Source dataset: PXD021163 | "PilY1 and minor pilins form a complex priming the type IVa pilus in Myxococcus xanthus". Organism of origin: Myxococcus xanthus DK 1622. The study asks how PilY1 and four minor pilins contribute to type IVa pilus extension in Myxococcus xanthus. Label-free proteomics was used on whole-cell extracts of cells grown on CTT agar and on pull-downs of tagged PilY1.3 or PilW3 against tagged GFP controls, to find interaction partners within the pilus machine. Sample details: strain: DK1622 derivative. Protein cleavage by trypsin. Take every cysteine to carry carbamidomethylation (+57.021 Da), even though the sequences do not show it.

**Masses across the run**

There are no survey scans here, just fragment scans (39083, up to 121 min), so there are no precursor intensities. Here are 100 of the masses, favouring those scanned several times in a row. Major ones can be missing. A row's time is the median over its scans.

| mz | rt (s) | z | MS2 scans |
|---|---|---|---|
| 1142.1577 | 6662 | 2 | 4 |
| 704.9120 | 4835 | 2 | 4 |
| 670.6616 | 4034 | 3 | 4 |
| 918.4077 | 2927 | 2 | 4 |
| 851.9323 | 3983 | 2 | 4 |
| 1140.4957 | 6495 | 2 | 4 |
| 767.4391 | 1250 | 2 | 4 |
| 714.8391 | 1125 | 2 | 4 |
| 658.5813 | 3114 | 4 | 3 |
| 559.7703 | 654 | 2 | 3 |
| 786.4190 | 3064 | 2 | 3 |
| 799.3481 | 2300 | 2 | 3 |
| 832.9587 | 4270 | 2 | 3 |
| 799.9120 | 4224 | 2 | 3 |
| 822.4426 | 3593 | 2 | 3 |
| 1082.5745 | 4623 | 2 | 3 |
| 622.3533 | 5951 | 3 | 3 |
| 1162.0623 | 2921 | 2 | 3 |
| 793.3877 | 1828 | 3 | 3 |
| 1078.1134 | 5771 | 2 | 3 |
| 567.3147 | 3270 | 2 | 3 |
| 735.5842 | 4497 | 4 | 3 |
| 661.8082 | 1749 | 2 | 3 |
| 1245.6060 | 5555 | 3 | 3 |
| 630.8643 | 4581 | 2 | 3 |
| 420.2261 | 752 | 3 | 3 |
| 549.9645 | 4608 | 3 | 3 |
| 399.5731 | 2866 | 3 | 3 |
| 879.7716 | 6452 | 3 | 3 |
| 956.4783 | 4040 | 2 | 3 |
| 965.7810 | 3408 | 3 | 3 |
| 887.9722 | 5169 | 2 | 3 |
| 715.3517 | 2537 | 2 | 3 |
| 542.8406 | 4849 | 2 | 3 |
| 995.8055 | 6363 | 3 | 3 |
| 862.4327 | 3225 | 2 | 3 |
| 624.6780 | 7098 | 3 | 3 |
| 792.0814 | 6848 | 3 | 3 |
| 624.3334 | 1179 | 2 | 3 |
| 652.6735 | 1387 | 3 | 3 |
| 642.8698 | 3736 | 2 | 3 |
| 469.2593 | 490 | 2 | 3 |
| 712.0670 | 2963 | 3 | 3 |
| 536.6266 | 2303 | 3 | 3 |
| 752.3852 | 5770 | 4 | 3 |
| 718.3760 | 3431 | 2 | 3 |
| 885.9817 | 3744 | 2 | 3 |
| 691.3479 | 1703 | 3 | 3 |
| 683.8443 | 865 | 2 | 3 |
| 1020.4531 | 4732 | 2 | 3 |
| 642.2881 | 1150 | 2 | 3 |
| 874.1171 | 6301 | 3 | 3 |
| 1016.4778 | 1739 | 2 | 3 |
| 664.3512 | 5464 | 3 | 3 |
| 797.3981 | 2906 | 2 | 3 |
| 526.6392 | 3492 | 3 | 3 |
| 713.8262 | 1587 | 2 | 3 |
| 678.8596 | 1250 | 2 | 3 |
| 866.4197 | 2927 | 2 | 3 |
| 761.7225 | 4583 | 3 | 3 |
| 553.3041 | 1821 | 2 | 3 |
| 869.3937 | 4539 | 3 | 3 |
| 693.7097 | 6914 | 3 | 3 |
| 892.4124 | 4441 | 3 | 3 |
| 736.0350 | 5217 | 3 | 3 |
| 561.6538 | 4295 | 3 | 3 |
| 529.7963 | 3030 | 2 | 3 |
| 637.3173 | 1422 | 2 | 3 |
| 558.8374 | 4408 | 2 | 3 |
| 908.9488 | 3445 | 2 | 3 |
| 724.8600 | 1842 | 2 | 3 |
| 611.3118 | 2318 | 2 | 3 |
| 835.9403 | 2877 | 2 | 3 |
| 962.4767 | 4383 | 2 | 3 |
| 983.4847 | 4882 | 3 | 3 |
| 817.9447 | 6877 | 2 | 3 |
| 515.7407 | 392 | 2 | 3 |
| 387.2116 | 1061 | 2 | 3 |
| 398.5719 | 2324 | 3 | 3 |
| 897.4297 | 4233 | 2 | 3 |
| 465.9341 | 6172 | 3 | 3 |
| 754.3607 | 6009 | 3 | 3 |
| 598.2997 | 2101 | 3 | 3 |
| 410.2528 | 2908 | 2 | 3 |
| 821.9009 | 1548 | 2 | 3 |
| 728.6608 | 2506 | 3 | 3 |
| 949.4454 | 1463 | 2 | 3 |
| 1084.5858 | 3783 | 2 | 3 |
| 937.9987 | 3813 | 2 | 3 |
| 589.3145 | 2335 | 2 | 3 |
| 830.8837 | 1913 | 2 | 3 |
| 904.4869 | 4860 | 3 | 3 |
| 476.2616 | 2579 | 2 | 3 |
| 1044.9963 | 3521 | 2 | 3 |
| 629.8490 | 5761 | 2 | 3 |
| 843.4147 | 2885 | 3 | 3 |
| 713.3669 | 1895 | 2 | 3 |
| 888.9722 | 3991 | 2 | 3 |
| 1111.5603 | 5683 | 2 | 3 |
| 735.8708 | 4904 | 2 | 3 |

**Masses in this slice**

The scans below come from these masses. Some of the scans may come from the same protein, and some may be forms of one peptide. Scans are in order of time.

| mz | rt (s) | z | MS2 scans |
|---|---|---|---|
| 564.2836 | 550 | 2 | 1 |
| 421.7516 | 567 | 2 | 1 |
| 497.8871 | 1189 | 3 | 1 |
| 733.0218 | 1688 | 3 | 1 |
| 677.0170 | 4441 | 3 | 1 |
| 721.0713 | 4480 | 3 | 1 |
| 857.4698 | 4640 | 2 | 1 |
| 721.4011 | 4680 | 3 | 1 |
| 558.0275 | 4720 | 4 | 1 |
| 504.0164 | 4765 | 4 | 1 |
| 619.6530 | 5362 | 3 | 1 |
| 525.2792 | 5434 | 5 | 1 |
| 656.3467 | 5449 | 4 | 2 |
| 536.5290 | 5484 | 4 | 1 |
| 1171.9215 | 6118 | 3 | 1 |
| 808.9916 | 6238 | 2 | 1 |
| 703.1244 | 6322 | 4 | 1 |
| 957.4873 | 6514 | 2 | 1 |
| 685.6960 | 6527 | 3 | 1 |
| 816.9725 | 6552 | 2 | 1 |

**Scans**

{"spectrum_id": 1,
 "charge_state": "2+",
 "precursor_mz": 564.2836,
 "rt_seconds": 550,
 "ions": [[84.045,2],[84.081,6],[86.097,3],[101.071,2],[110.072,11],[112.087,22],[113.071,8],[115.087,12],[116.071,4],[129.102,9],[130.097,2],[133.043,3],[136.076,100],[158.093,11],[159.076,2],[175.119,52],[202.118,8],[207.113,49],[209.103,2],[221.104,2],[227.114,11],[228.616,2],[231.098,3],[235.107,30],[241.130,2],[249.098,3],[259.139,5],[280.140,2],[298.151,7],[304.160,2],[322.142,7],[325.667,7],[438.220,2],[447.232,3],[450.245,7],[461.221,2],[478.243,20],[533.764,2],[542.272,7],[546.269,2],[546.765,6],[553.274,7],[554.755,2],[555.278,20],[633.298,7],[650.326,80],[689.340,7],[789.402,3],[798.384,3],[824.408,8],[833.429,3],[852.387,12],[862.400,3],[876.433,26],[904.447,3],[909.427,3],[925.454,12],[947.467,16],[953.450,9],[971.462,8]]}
Plausible peptides:
1. YASRPGGYTR | confident
Protein: Large ribosomal subunit protein bL17 (rplQ, Q1D747)
Peak assignments:
mz,ion
112.087,immonium R-NH3
136.076,immonium Y
158.093,y1-NH3
159.076,internal-AS
175.119,y1
207.113,a2
235.107,b2
259.139,y2-NH3
322.142,b3
325.667,y6++
447.232,y8++
450.245,a4
461.221,b4-NH3
478.243,b4
553.274,y5
555.278,prec-H2O++
633.298,y6-NH3
650.326,y6
689.340,b7
789.402,y7-NH3
876.433,y8-NH3
925.454,a9
947.467,y9-NH3
953.450,b9

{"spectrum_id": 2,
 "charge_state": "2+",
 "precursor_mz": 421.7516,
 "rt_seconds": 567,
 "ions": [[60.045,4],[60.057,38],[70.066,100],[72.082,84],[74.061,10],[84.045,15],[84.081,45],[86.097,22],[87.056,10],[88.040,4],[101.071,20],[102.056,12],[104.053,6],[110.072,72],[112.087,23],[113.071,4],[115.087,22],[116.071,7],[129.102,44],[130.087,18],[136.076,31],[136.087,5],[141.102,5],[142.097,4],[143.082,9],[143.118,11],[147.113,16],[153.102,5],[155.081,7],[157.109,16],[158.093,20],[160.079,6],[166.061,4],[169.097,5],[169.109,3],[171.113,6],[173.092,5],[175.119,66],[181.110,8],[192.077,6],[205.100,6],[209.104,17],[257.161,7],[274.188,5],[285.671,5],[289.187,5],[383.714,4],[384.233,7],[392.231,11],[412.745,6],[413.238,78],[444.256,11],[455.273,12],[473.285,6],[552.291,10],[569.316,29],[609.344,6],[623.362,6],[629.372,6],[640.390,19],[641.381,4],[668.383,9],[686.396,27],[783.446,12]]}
Plausible peptides:
1. RGGLANVR | confident
Protein: Large ribosomal subunit protein bL17 (rplQ, Q1D747)
Peak assignments:
mz,ion
72.082,immonium V
86.097,immonium L/I
87.056,immonium N
112.087,immonium R-NH3
157.109,y1-H2O
158.093,y1-NH3
175.119,y1
257.161,y2-NH3
274.188,y2
384.233,b4
412.745,prec-H2O++
413.238,prec-NH3++
455.273,b5
552.291,b6-NH3
569.316,b6
629.372,y6
640.390,a7
668.383,b7
686.396,y7

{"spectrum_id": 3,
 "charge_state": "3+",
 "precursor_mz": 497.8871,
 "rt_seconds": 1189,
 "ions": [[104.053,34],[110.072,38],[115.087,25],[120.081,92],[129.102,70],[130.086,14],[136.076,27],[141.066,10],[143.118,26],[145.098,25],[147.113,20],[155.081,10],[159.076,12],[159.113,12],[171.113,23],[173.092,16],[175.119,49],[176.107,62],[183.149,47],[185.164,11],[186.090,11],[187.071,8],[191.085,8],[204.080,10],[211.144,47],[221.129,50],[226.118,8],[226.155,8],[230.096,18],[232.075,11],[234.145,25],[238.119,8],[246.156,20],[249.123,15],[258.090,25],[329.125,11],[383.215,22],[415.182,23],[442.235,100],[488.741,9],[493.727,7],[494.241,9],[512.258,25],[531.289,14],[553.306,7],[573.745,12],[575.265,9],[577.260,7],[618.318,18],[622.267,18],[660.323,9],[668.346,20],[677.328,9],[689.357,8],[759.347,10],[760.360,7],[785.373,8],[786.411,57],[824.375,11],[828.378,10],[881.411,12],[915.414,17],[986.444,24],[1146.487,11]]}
Plausible peptides:
1. FTPCASCGVEHAR | confident
Protein: Protein kinase domain-containing protein (MXAN_7190, Q1CWC0)
Peak assignments:
mz,ion
110.072,immonium H
120.081,immonium F
175.119,y1
221.129,a2
246.156,y2
249.123,b2
383.215,y3
415.182,y11+++
493.727,y9++
512.258,y4
573.745,y10++
622.267,y11++
668.346,y6
828.378,y7
915.414,y8
986.444,y9
1146.487,y10

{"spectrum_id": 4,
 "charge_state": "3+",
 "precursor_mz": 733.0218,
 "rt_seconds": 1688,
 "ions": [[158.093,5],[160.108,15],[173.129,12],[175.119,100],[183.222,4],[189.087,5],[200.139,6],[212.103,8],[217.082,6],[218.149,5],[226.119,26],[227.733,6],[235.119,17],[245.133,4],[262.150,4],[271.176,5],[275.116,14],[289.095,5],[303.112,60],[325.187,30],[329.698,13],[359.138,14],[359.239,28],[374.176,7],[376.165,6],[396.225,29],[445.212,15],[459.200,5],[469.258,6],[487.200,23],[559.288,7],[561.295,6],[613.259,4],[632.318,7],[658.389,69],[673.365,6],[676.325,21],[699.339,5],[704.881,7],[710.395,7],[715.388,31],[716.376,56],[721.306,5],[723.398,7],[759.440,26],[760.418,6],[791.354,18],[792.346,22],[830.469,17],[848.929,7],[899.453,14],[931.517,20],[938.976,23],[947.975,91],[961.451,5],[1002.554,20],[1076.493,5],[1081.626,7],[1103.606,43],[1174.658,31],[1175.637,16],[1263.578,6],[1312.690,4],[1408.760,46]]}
Plausible peptides:
1. AACPTCQPHATATATPVTSVR | confident
Protein: Protein kinase domain-containing protein (MXAN_7190, Q1CWC0)
Peak assignments:
mz,ion
158.093,y1-NH3
175.119,y1
189.087,internal-TS
226.119,internal-QP
235.119,internal-PH
275.116,a3
289.095,internal-CQ
303.112,b3
329.698,y6++
359.138,internal-CPT
487.200,internal-PTCQ
632.318,y18+++
658.389,y6
704.881,y14++
721.306,internal-PTCQPH
759.440,y7
830.469,y8
848.929,y16++
899.453,y17++
931.517,y9
938.976,y18-H2O++
947.975,y18++
1002.554,y10
1103.606,y11
1174.658,y12
1408.760,y14

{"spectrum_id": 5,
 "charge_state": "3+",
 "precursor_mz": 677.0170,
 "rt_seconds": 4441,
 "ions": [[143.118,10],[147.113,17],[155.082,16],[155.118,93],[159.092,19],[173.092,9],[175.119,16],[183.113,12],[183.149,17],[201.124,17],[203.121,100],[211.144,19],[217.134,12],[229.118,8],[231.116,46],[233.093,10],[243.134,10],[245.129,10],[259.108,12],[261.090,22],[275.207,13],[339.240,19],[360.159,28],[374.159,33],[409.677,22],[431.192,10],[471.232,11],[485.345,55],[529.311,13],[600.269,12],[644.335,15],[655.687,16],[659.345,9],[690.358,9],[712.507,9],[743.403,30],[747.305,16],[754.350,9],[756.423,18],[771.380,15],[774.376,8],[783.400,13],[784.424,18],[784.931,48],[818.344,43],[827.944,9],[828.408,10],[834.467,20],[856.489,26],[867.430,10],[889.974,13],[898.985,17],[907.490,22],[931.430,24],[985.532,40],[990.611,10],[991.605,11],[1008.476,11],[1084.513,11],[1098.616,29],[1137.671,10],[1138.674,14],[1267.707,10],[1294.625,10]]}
Plausible peptides:
1. RGDAAEM[+15.9949]ALLELVDRPEK | confident
Protein: Large ribosomal subunit protein bL17 (rplQ, Q1D747)
Peak assignments:
mz,ion
147.113,y1
374.159,b7++
409.677,b8++
471.232,b5
529.311,y4
600.269,b6
644.335,y5
655.687,prec-CH4SO+++
743.403,y6
747.305,b7
754.350,b8-CH4SO
818.344,b8
856.489,y7
867.430,b9-CH4SO
931.430,b9
985.532,y8
1098.616,y9
Likely co-fragmented peptide: VMEVGPFEFYDKVPLKK/3 at m/z 676.03, with b2 231.116, y2 275.207, b3 360.159, y4 485.345, y6 712.507, y9 1137.671

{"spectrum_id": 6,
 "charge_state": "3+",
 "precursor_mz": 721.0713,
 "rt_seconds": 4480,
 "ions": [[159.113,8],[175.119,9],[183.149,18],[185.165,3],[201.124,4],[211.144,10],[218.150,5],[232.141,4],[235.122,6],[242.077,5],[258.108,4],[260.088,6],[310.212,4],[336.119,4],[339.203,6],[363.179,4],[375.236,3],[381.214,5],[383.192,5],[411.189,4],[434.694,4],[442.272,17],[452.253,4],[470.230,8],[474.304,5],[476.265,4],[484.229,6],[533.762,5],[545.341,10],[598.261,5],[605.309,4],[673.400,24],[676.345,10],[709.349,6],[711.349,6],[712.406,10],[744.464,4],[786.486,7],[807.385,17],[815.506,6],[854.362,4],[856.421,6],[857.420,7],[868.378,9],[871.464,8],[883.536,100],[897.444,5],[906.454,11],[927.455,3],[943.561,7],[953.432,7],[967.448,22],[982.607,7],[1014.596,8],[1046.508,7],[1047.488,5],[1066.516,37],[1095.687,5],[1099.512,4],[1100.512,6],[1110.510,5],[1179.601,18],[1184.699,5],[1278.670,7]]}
Plausible peptides:
1. ISAETHNDVVLVPIQAVTVR | confident
Protein: Efflux transporter, RND family, MFP subunit (MXAN_4175, Q1D4S3)
Peak assignments:
mz,ion
175.119,y1
183.149,internal-PI-CO
201.124,b2
211.144,internal-PI
310.212,internal-LVP
339.203,internal-PIQ
375.236,y3
383.192,b4-H2O
434.694,b8++
442.272,y8++
474.304,y4
484.229,b9++
533.762,b10++
545.341,y5
673.400,y6
786.486,y7
868.378,b8
883.536,y8
967.448,b9
982.607,y9
1066.516,b10
1095.687,y10
1179.601,b11
1278.670,b12
Likely co-fragmented peptide: GSDAGM[+15.9949]VMAELMGR/2 at m/z 720.82, with y2 232.141, b3 260.088, y3 363.179, y4 476.265, y5 605.309, y6 676.345, y7 807.385, y8 906.454, y10 1110.510

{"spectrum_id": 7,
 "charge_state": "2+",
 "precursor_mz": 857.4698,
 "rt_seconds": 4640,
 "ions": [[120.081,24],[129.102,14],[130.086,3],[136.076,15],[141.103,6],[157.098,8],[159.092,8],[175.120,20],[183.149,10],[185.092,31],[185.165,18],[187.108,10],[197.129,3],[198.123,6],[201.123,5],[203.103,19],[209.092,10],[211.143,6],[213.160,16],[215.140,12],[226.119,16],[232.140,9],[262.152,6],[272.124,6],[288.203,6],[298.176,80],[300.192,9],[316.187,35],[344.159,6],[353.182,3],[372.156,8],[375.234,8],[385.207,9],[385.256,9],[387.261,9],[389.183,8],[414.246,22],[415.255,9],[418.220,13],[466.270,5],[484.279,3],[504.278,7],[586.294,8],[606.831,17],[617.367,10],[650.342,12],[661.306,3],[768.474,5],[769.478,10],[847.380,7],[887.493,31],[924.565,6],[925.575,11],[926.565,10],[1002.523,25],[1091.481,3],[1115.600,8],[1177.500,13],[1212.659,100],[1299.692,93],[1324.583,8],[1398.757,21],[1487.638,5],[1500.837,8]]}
Plausible peptides:
1. TTLVSPIDGNVIELSR | confident
Protein: Efflux transporter, RND family, MFP subunit (MXAN_4175, Q1D4S3)
Peak assignments:
mz,ion
175.120,y1
183.149,internal-PI-CO
185.092,b2-H2O
185.165,internal-LV-CO
187.108,internal-VS
197.129,internal-TL-H2O
201.123,internal-LS
203.103,b2
211.143,internal-PI
213.160,internal-LV
215.140,internal-TL
262.152,y2
298.176,b3-H2O
300.192,internal-LVS
316.187,b3
375.234,y3
387.261,a4
415.255,b4
484.279,b5-H2O
504.278,y4
606.831,y11++
617.367,y5
650.342,y12++
887.493,y8
1002.523,y9
1115.600,y10
1212.659,y11
1299.692,y12
1398.757,y13

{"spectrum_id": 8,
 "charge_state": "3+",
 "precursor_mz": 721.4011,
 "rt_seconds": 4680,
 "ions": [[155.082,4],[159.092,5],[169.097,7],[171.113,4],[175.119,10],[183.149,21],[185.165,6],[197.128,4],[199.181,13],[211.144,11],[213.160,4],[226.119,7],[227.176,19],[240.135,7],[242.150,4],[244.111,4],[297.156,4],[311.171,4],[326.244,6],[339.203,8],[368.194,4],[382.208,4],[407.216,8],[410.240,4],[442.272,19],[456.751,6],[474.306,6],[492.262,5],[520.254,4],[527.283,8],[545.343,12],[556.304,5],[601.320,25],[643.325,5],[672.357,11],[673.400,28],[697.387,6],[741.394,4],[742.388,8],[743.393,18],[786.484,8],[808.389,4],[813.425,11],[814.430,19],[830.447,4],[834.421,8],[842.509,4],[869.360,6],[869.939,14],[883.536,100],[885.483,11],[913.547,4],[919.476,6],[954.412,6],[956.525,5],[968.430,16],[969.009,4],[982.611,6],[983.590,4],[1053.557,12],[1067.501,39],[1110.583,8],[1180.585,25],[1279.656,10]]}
Relative to scan 6, the neutral mass is about 0.99 Da heavier. The peaks in common include that scan's y1, y4, y5, y6, y7, y8, y8++ and y9. Shifted by that mass: that scan's b8 to 869.360, b9 to 968.430, b10 to 1067.501, b11 to 1180.585, b12 to 1279.656.
Plausible peptides:
1. ISAETHN[+0.9840]DVVLVPIQAVTVR | fairly confident
Protein: Efflux transporter, RND family, MFP subunit (MXAN_4175, Q1D4S3)
Peak assignments:
mz,ion
171.113,internal-AV
175.119,y1
183.149,internal-PI-CO
185.165,internal-VL-CO
197.128,internal-VP
211.144,internal-PI
213.160,internal-VL
242.150,internal-IQ
339.203,internal-PIQ
410.240,internal-PIQA
442.272,y8++
474.306,y4
545.343,y5
673.400,y6
786.484,y7
869.360,b8
883.536,y8
885.483,b17-H2O++
968.430,b9
982.611,y9
1067.501,b10
1180.585,b11
1279.656,b12

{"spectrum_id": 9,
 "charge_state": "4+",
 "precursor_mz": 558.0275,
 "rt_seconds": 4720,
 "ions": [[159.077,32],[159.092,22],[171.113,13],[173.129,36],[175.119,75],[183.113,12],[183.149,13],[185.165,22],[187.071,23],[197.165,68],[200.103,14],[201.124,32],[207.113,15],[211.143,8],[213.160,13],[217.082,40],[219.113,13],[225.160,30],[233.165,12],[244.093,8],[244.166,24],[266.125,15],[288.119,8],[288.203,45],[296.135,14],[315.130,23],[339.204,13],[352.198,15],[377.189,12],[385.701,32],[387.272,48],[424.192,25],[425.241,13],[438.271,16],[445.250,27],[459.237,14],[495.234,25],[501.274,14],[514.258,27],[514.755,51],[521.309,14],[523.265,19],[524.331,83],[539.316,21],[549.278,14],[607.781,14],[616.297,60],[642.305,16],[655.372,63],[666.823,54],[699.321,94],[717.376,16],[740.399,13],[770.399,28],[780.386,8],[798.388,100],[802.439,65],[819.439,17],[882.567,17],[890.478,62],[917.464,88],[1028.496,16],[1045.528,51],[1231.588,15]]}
Plausible peptides: unknown

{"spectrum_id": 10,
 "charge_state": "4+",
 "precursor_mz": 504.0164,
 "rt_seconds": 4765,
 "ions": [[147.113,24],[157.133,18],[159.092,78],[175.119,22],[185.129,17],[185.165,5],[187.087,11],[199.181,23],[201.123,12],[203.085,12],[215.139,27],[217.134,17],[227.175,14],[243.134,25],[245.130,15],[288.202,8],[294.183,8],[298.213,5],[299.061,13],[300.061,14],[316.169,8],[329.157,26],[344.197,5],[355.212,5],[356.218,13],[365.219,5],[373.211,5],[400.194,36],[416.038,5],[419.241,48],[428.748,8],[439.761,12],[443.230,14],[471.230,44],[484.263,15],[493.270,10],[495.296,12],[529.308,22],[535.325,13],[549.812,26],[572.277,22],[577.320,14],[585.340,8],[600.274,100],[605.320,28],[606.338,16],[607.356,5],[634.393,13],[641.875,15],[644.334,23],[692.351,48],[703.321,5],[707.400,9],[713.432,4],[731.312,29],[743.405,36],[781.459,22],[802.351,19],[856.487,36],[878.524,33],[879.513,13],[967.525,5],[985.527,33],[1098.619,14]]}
Compared with scan 5, the neutral mass is about 15.99 Da lighter. Recurring here: that scan's b6, y1, y4, y5, y6, y7, y8 and y9. Moved by the same mass: scan 5's b7 to 731.312, b8 to 802.351.
Plausible peptides:
1. RGDAAEMALLELVDRPEK | confident
Protein: Large ribosomal subunit protein bL17 (rplQ, Q1D747)
Peak assignments:
mz,ion
147.113,y1
157.133,internal-AL-CO
185.129,internal-AL
199.181,internal-LL-CO
203.085,internal-MA
215.139,internal-LE-CO
227.175,internal-LL
243.134,internal-LE
298.213,internal-ALL
316.169,internal-MAL
329.157,b3
356.218,internal-LLE
373.211,y3
400.194,b4
428.748,y7++
471.230,b5
484.263,y8-H2O++
493.270,y8++
529.308,y4
549.812,y9++
572.277,a6
600.274,b6
641.875,y11++
644.334,y5
703.321,a7
707.400,y12++
731.312,b7
743.405,y6
802.351,b8
856.487,y7
967.525,y8-H2O
985.527,y8
1098.619,y9

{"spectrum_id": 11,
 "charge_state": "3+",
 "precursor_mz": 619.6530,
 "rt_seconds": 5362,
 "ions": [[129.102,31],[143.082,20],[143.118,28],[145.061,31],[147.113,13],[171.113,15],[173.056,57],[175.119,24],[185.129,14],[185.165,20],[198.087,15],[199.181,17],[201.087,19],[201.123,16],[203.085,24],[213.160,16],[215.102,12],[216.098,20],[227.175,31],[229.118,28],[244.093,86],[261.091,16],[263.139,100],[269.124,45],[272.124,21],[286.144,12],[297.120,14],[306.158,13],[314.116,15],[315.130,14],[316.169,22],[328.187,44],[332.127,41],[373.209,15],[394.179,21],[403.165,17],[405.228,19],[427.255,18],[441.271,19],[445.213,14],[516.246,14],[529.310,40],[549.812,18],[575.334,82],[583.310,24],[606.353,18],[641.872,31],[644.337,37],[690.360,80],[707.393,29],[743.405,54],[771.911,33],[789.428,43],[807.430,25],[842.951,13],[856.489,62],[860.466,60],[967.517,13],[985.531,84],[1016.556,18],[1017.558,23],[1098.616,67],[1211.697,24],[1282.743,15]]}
Against scan 10, the neutral mass is about 156.10 Da lighter. Recurring here: scan 10's y5, y6, y7, y8, y9, y9++, y11++ and y12++. Shifted by that mass: scan 10's b3 to 173.056 (b2 here), b4 to 244.093 (b3 here), b5 to 315.130 (b4 here).
Plausible peptides:
1. GDAAEMALLELVDRPEK | confident
Protein: Large ribosomal subunit protein bL17 (rplQ, Q1D747)
Peak assignments:
mz,ion
129.102,y1-H2O
143.082,internal-AA
145.061,a2
147.113,y1
173.056,b2
185.129,internal-AL
185.165,internal-LV-CO
199.181,internal-LL-CO
201.087,internal-AE
203.085,internal-MA
213.160,internal-LV
215.102,internal-VD
216.098,a3
227.175,internal-LL
244.093,b3
261.091,internal-EM
272.124,internal-AAE
297.120,b4-H2O
314.116,internal-AEM-H2O
315.130,b4
316.169,internal-MAL
332.127,internal-AEM
373.209,y3
403.165,internal-AAEM
427.255,internal-ALLE
445.213,internal-EMAL
529.310,y4
549.812,y9++
606.353,y10++
641.872,y11++
644.337,y5
707.393,y12++
743.405,y6
771.911,y13++
807.430,y14++
842.951,y15++
856.489,y7
967.517,y8-H2O
985.531,y8
1098.616,y9
1211.697,y10
1282.743,y11
Likely co-fragmented peptide: LDVLVNNAGVAVDGLVMR/3 at m/z 619.01, with y1 175.119, b2 229.118, y2 306.158, b3 328.187, y3 405.228, b4 441.271, y5 575.334, y6 690.360, y7 789.428, y8 860.466, y10 1016.556

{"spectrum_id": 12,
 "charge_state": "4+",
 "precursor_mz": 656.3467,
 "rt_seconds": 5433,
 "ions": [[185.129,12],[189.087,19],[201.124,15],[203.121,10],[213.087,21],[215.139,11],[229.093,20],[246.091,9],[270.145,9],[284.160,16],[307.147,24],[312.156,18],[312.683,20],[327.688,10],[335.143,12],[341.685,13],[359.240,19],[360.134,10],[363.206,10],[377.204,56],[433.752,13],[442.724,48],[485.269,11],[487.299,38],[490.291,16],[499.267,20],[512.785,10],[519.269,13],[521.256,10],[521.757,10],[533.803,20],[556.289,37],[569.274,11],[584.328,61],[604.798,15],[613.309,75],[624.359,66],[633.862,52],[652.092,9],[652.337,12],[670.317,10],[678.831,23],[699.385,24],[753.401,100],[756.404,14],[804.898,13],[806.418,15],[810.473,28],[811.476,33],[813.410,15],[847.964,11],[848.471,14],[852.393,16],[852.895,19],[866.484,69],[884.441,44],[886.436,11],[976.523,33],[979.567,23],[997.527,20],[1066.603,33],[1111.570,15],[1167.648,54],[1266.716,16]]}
Plausible peptides:
1. STSHRLAMLNNMVTSLLEHQAIR | confident
Protein: Large ribosomal subunit protein bL17 (rplQ, Q1D747)
Peak assignments:
mz,ion
185.129,internal-LA
189.087,b2
201.124,internal-VT
229.093,internal-NN
246.091,internal-NM
312.683,y5++
341.685,b6++
359.240,y3
360.134,internal-NNM
377.204,b7++
442.724,b8++
487.299,y4
490.291,y8++
499.267,b9++
533.803,y9++
556.289,b10++
569.274,b5
584.328,y10++
604.798,b11-NH3++
613.309,b11++
624.359,y5
633.862,y11++
652.092,prec-NH3++++
652.337,prec-NH3++++ 13C
670.317,b12-NH3++
678.831,b12++
699.385,y12++
753.401,b7
756.404,y13++
848.471,y7-H2O
866.484,y7
884.441,b8
979.567,y8
997.527,b9
1066.603,y9
1111.570,b10
1167.648,y10
1266.716,y11

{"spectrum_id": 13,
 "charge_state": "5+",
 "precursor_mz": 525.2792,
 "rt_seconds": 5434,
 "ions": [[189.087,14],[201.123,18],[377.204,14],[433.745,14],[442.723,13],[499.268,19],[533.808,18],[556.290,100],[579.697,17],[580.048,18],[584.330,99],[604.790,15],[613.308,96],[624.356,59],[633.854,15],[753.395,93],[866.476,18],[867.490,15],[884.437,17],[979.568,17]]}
The same neutral mass as scan 12, in a different charge state and at about the same time. Recurring here: that scan's b10++, b11++, y5, y7, y8, y9++, y10++ and y11++.
Plausible peptides:
1. STSHRLAMLNNMVTSLLEHQAIR | confident
Protein: Large ribosomal subunit protein bL17 (rplQ, Q1D747)
Peak assignments:
mz,ion
189.087,b2
201.123,internal-VT
377.204,b7++
433.745,y7++
442.723,b8++
499.268,b9++
533.808,y9++
556.290,b10++
584.330,y10++
604.790,b11-NH3++
613.308,b11++
624.356,y5
633.854,y11++
753.395,b7
866.476,y7
884.437,b8
979.568,y8

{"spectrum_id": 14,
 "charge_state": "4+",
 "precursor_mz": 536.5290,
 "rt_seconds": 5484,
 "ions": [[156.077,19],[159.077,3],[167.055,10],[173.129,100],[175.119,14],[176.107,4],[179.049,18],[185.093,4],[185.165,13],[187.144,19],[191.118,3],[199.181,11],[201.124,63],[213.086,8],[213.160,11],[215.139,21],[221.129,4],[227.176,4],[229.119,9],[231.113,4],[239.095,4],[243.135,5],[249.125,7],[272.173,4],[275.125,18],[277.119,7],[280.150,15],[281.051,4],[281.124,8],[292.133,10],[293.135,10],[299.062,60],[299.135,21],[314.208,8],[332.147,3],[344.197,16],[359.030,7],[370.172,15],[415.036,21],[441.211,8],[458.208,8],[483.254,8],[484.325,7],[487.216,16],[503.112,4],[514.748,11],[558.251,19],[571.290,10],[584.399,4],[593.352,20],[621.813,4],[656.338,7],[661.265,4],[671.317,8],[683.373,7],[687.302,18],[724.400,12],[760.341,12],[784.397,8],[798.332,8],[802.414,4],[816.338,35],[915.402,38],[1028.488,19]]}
Plausible peptides:
1. SILPSNAAFTLIVEEAGHHH | confident
Protein: Lipoprotein (MXAN_6837, Q1CXB9)
Peak assignments:
mz,ion
156.077,y1
173.129,a2
185.093,internal-PS
185.165,internal-IV-CO
187.144,internal-TL-CO
199.181,internal-IL-CO
201.124,b2
213.160,internal-IV
215.139,internal-TL
221.129,internal-FT-CO
227.176,internal-IL
229.119,internal-VE
231.113,internal-FT-H2O
249.125,internal-FT
275.125,y2-H2O
281.124,internal-PSN-H2O
293.135,y2
299.135,internal-PSN
314.208,b3
332.147,internal-GHH
370.172,internal-PSNA
441.211,internal-PSNAA
458.208,y8++
487.216,y4
514.748,y9++
558.251,y5
571.290,y10++
621.813,y11++
683.373,b7
687.302,y6
798.332,y7-H2O
816.338,y7
915.402,y8
1028.488,y9

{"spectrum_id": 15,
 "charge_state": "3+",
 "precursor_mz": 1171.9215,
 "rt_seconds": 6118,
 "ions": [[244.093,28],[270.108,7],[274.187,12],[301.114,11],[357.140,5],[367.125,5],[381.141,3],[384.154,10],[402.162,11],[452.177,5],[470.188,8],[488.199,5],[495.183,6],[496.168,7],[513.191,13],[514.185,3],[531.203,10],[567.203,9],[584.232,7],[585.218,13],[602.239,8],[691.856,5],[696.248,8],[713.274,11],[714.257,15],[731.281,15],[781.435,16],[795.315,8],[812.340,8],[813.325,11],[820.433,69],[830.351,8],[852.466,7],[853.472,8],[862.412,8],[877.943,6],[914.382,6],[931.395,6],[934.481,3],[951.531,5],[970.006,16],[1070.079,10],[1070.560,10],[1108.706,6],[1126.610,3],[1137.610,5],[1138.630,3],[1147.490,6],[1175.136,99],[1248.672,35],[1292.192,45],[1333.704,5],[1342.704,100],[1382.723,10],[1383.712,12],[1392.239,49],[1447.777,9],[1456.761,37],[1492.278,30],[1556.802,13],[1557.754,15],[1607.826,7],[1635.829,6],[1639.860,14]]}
Plausible peptides:
1. NEGTEAEVTSFPITVALDTRPPNVLPGMSSEVR | confident
Protein: Efflux transporter, RND family, MFP subunit (MXAN_4175, Q1D4S3)
Peak assignments:
mz,ion
244.093,b2
274.187,y2
301.114,b3
384.154,b4-H2O
402.162,b4
513.191,b5-H2O
514.185,b5-NH3
531.203,b5
584.232,b6-H2O
585.218,b6-NH3
602.239,b6
691.856,y13++
713.274,b7-H2O
714.257,b7-NH3
731.281,b7
812.340,b8-H2O
813.325,b8-NH3
820.433,y15++
830.351,b8
862.412,y8
877.943,y16++
914.382,b9-NH3
931.395,b9
934.481,y17++
970.006,y18++
1070.079,y20++
1126.610,y21++
1147.490,b11-H2O
1175.136,y22++
1248.672,y23++
1292.192,y24++
1333.704,y25-H2O++
1342.704,y25++
1382.723,y13
1383.712,y26-NH3++
1392.239,y26++
1447.777,y27-H2O++
1456.761,y27++
1492.278,y28++
1556.802,y29++
1557.754,b15-H2O
1635.829,y31++
1639.860,y15

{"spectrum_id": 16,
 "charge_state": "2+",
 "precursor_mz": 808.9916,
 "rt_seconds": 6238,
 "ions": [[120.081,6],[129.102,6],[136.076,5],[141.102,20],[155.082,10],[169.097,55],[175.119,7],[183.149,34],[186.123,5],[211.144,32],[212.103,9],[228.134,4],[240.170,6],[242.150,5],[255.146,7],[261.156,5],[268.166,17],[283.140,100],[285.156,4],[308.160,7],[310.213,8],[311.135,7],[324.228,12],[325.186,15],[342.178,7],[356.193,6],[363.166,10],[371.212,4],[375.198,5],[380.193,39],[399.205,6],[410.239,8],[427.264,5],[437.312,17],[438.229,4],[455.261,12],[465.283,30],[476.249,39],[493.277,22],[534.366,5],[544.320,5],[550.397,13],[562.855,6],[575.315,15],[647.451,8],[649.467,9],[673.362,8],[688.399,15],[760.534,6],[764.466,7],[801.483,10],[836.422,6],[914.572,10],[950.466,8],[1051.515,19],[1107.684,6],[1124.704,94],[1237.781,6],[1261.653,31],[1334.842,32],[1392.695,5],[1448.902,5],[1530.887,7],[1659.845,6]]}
Plausible peptides: unknown
Seems to contain ions of: AGINVPIVPGIMPITNYEQIQR/3 at m/z 808.44, with y1 175.119, b3 242.150, b4 356.193, b5 455.261, y4 544.320, y5 673.362, b8 764.466, y6 836.422, y7 950.466, y8 1051.515, y10 1261.653, y11 1392.695, y14 1659.845

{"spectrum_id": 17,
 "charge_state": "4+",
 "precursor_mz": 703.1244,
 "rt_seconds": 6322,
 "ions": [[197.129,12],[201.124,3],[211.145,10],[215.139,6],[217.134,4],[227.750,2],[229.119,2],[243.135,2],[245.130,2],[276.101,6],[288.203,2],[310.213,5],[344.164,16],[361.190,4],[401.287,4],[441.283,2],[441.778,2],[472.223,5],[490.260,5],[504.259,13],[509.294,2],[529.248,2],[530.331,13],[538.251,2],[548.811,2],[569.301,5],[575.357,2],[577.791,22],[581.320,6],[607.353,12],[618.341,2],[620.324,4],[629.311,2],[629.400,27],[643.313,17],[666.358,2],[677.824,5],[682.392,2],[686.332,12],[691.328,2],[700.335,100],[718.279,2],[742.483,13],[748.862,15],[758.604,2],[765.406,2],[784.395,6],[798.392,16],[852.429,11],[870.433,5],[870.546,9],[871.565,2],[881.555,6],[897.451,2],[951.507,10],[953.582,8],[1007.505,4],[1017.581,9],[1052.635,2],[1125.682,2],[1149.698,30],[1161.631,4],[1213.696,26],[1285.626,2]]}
Plausible peptides: no reliable match

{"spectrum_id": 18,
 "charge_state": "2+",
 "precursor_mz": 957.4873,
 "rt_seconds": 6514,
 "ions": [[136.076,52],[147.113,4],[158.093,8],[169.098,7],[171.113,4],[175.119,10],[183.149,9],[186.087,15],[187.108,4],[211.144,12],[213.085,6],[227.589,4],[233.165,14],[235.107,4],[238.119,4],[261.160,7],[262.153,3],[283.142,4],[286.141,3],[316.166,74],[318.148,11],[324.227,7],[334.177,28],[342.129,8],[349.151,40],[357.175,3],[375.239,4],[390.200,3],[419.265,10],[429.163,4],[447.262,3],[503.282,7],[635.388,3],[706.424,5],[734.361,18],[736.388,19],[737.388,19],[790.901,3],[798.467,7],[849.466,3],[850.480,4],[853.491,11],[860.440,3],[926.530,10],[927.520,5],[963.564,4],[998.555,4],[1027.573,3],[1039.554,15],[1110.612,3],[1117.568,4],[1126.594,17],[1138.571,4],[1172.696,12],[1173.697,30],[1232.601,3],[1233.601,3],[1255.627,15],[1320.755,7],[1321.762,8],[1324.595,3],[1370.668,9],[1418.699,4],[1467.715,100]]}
Plausible peptides:
1. VSFLPDESGEFAFILSR | confident
Protein: Lipoprotein (MXAN_6837, Q1CXB9)
Peak assignments:
mz,ion
158.093,y1-NH3
169.098,b2-H2O
175.119,y1
183.149,internal-LP-CO
187.108,b2
211.144,internal-LP
213.085,internal-PD
233.165,internal-FL-CO
235.107,internal-SF
261.160,internal-FL
262.153,y2
316.166,b3-H2O
334.177,b3
342.129,internal-PDE
375.239,y3
419.265,a4
429.163,internal-PDES
447.262,b4
635.388,y5
706.424,y6
734.361,y13++
790.901,y14++
853.491,y7
1039.554,y9
1126.594,y10
1255.627,y11
1370.668,y12
1467.715,y13
Likely co-fragmented peptide: ISFM[+15.9949]WDSAVEEVLGDAK/2 at m/z 956.96, with y1 147.113, y4 390.200, y5 503.282, y8 860.440, y11 1117.568, y12 1232.601

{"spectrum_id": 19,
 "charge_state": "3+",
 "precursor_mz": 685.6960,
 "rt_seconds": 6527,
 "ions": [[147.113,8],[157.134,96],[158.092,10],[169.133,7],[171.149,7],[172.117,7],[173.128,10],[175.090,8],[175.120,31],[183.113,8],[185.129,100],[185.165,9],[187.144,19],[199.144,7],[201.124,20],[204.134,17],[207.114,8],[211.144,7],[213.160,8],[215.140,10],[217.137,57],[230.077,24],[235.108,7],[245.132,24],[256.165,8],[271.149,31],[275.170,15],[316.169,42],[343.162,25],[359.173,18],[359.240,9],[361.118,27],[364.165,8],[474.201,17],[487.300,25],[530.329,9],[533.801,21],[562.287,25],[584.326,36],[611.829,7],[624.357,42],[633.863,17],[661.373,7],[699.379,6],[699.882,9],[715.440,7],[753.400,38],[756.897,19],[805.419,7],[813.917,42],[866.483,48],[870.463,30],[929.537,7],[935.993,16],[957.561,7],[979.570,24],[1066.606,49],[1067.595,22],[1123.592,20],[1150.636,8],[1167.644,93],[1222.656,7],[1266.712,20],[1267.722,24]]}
Compared with scan 12, the neutral mass is about 567.29 Da lighter. The peaks in common include that scan's y8, y9, y9++, y10, y10++, y11, y11++ and y12++.
Plausible peptides:
1. LAMLNN[+0.9840]MVTSLLEHQAIR | fairly confident
Protein: Large ribosomal subunit protein bL17 (rplQ, Q1D747)
Peak assignments:
mz,ion
157.134,a2
158.092,y1-NH3
173.128,internal-VT-CO
175.120,y1
183.113,internal-VT-H2O
185.129,b2
201.124,internal-VT
217.137,internal-ML-CO
230.077,internal-NN[+0.9840]
245.132,internal-ML
316.169,b3
343.162,internal-LNN[+0.9840]
359.173,internal-MLN
359.240,y3
361.118,internal-NN[+0.9840]M
474.201,internal-MLNN[+0.9840]
487.300,y4
533.801,y9++
584.326,y10++
624.357,y5
633.863,y11++
699.379,y12++
699.882,y12++ 13C
753.400,y6
756.897,y13++
813.917,y14++
866.483,y7
870.463,y15++
935.993,y16++
979.570,y8
1066.606,y9
1150.636,y10-NH3
1167.644,y10
1266.712,y11
1267.722,y11 13C

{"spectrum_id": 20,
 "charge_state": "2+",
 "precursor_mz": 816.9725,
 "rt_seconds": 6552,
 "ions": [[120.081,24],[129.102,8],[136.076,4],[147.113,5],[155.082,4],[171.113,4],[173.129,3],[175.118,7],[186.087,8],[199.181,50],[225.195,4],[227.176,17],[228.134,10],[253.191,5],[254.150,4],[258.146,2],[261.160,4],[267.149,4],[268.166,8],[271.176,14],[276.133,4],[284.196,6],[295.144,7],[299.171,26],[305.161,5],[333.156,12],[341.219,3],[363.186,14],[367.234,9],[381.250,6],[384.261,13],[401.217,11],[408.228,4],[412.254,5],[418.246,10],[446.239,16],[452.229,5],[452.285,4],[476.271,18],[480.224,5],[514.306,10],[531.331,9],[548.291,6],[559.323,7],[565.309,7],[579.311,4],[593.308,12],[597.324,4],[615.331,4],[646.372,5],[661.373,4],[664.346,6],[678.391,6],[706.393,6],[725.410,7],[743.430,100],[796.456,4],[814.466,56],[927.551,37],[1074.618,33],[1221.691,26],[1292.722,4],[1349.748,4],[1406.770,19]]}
Plausible peptides:
1. LLGGAFFLAPGILSEK | confident
Protein: Hydrolase, NUDIX family (MXAN_2662, Q1D8Z2)
Peak assignments:
mz,ion
120.081,immonium F
129.102,y1-H2O
147.113,y1
155.082,internal-PG
171.113,internal-LG
186.087,internal-GGA
199.181,a2
227.176,b2
228.134,internal-LGG
258.146,y2-H2O
261.160,internal-FL
267.149,internal-FF-CO
268.166,internal-PGI
276.133,internal-GAF
284.196,b3
295.144,internal-FF
299.171,internal-LGGA
333.156,internal-GGAF
341.219,b4
363.186,y3
381.250,internal-PGIL
384.261,a5
408.228,internal-FFL
412.254,b5
476.271,y4
531.331,a6
559.323,b6
597.324,internal-PGILSE
646.372,y6
706.393,b7
743.430,y7
796.456,y8-H2O
814.466,y8
927.551,y9
1074.618,y10
1221.691,y11
1292.722,y12
1349.748,y13
1406.770,y14

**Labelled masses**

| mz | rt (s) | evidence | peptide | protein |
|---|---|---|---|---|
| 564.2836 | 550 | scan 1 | YASRPGGYTR | rplQ |
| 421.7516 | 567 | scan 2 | RGGLANVR | rplQ |
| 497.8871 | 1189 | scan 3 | FTPCASCGVEHAR | Protein kinase domain-containing protein (Q1CWC0) |
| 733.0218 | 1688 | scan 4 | AACPTCQPHATATATPVTSVR | Protein kinase domain-containing protein (Q1CWC0) |
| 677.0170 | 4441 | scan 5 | RGDAAEM[+15.9949]ALLELVDRPEK | rplQ |
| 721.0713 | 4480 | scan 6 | ISAETHNDVVLVPIQAVTVR | Efflux transporter, RND family, MFP subunit (Q1D4S3) |
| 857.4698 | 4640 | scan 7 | TTLVSPIDGNVIELSR | Efflux transporter, RND family, MFP subunit (Q1D4S3) |
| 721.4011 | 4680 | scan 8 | ISAETHN[+0.9840]DVVLVPIQAVTVR | Efflux transporter, RND family, MFP subunit (Q1D4S3) |
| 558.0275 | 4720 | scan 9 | unknown | - |
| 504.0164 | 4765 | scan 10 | RGDAAEMALLELVDRPEK | rplQ |
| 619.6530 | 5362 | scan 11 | GDAAEMALLELVDRPEK | rplQ |
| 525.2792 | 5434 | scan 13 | STSHRLAMLNNMVTSLLEHQAIR | rplQ |
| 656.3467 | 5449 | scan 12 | STSHRLAMLNNMVTSLLEHQAIR | rplQ |
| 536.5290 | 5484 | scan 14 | SILPSNAAFTLIVEEAGHHH | Lipoprotein (Q1CXB9) |
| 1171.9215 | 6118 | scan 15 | NEGTEAEVTSFPITVALDTRPPNVLPGMSSEVR | Efflux transporter, RND family, MFP subunit (Q1D4S3) |
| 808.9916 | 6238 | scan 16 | unknown | - |
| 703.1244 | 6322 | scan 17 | unknown | - |
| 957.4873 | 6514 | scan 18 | VSFLPDESGEFAFILSR | Lipoprotein (Q1CXB9) |
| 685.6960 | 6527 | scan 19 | LAMLNN[+0.9840]MVTSLLEHQAIR | rplQ |
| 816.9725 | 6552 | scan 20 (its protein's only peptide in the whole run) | LLGGAFFLAPGILSEK | Hydrolase, NUDIX family (Q1D8Z2) (rests on one peptide) |

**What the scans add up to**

- Scans 1, 2, 5, 10, 11, 12, 13 and 19: 6 peptides of Large ribosomal subunit protein bL17 (rplQ, Q1D747). These scans cover residues 13-35, 57-64, 87-96 and 104-121 of its 139 residues.
- Scans 3 and 4: 2 peptides of Protein kinase domain-containing protein (MXAN_7190, Q1CWC0). These scans cover residues 316-349 of its 642 residues.
- Scans 6, 7, 8 and 15: 3 peptides of Efflux transporter, RND family, MFP subunit (MXAN_4175, Q1D4S3). These scans cover residues 182-197 and 269-321 of its 419 residues.
- Scans 14 and 18: 2 peptides of Lipoprotein (MXAN_6837, Q1CXB9). These scans cover residues 141-157 and 208-227 of its 227 residues.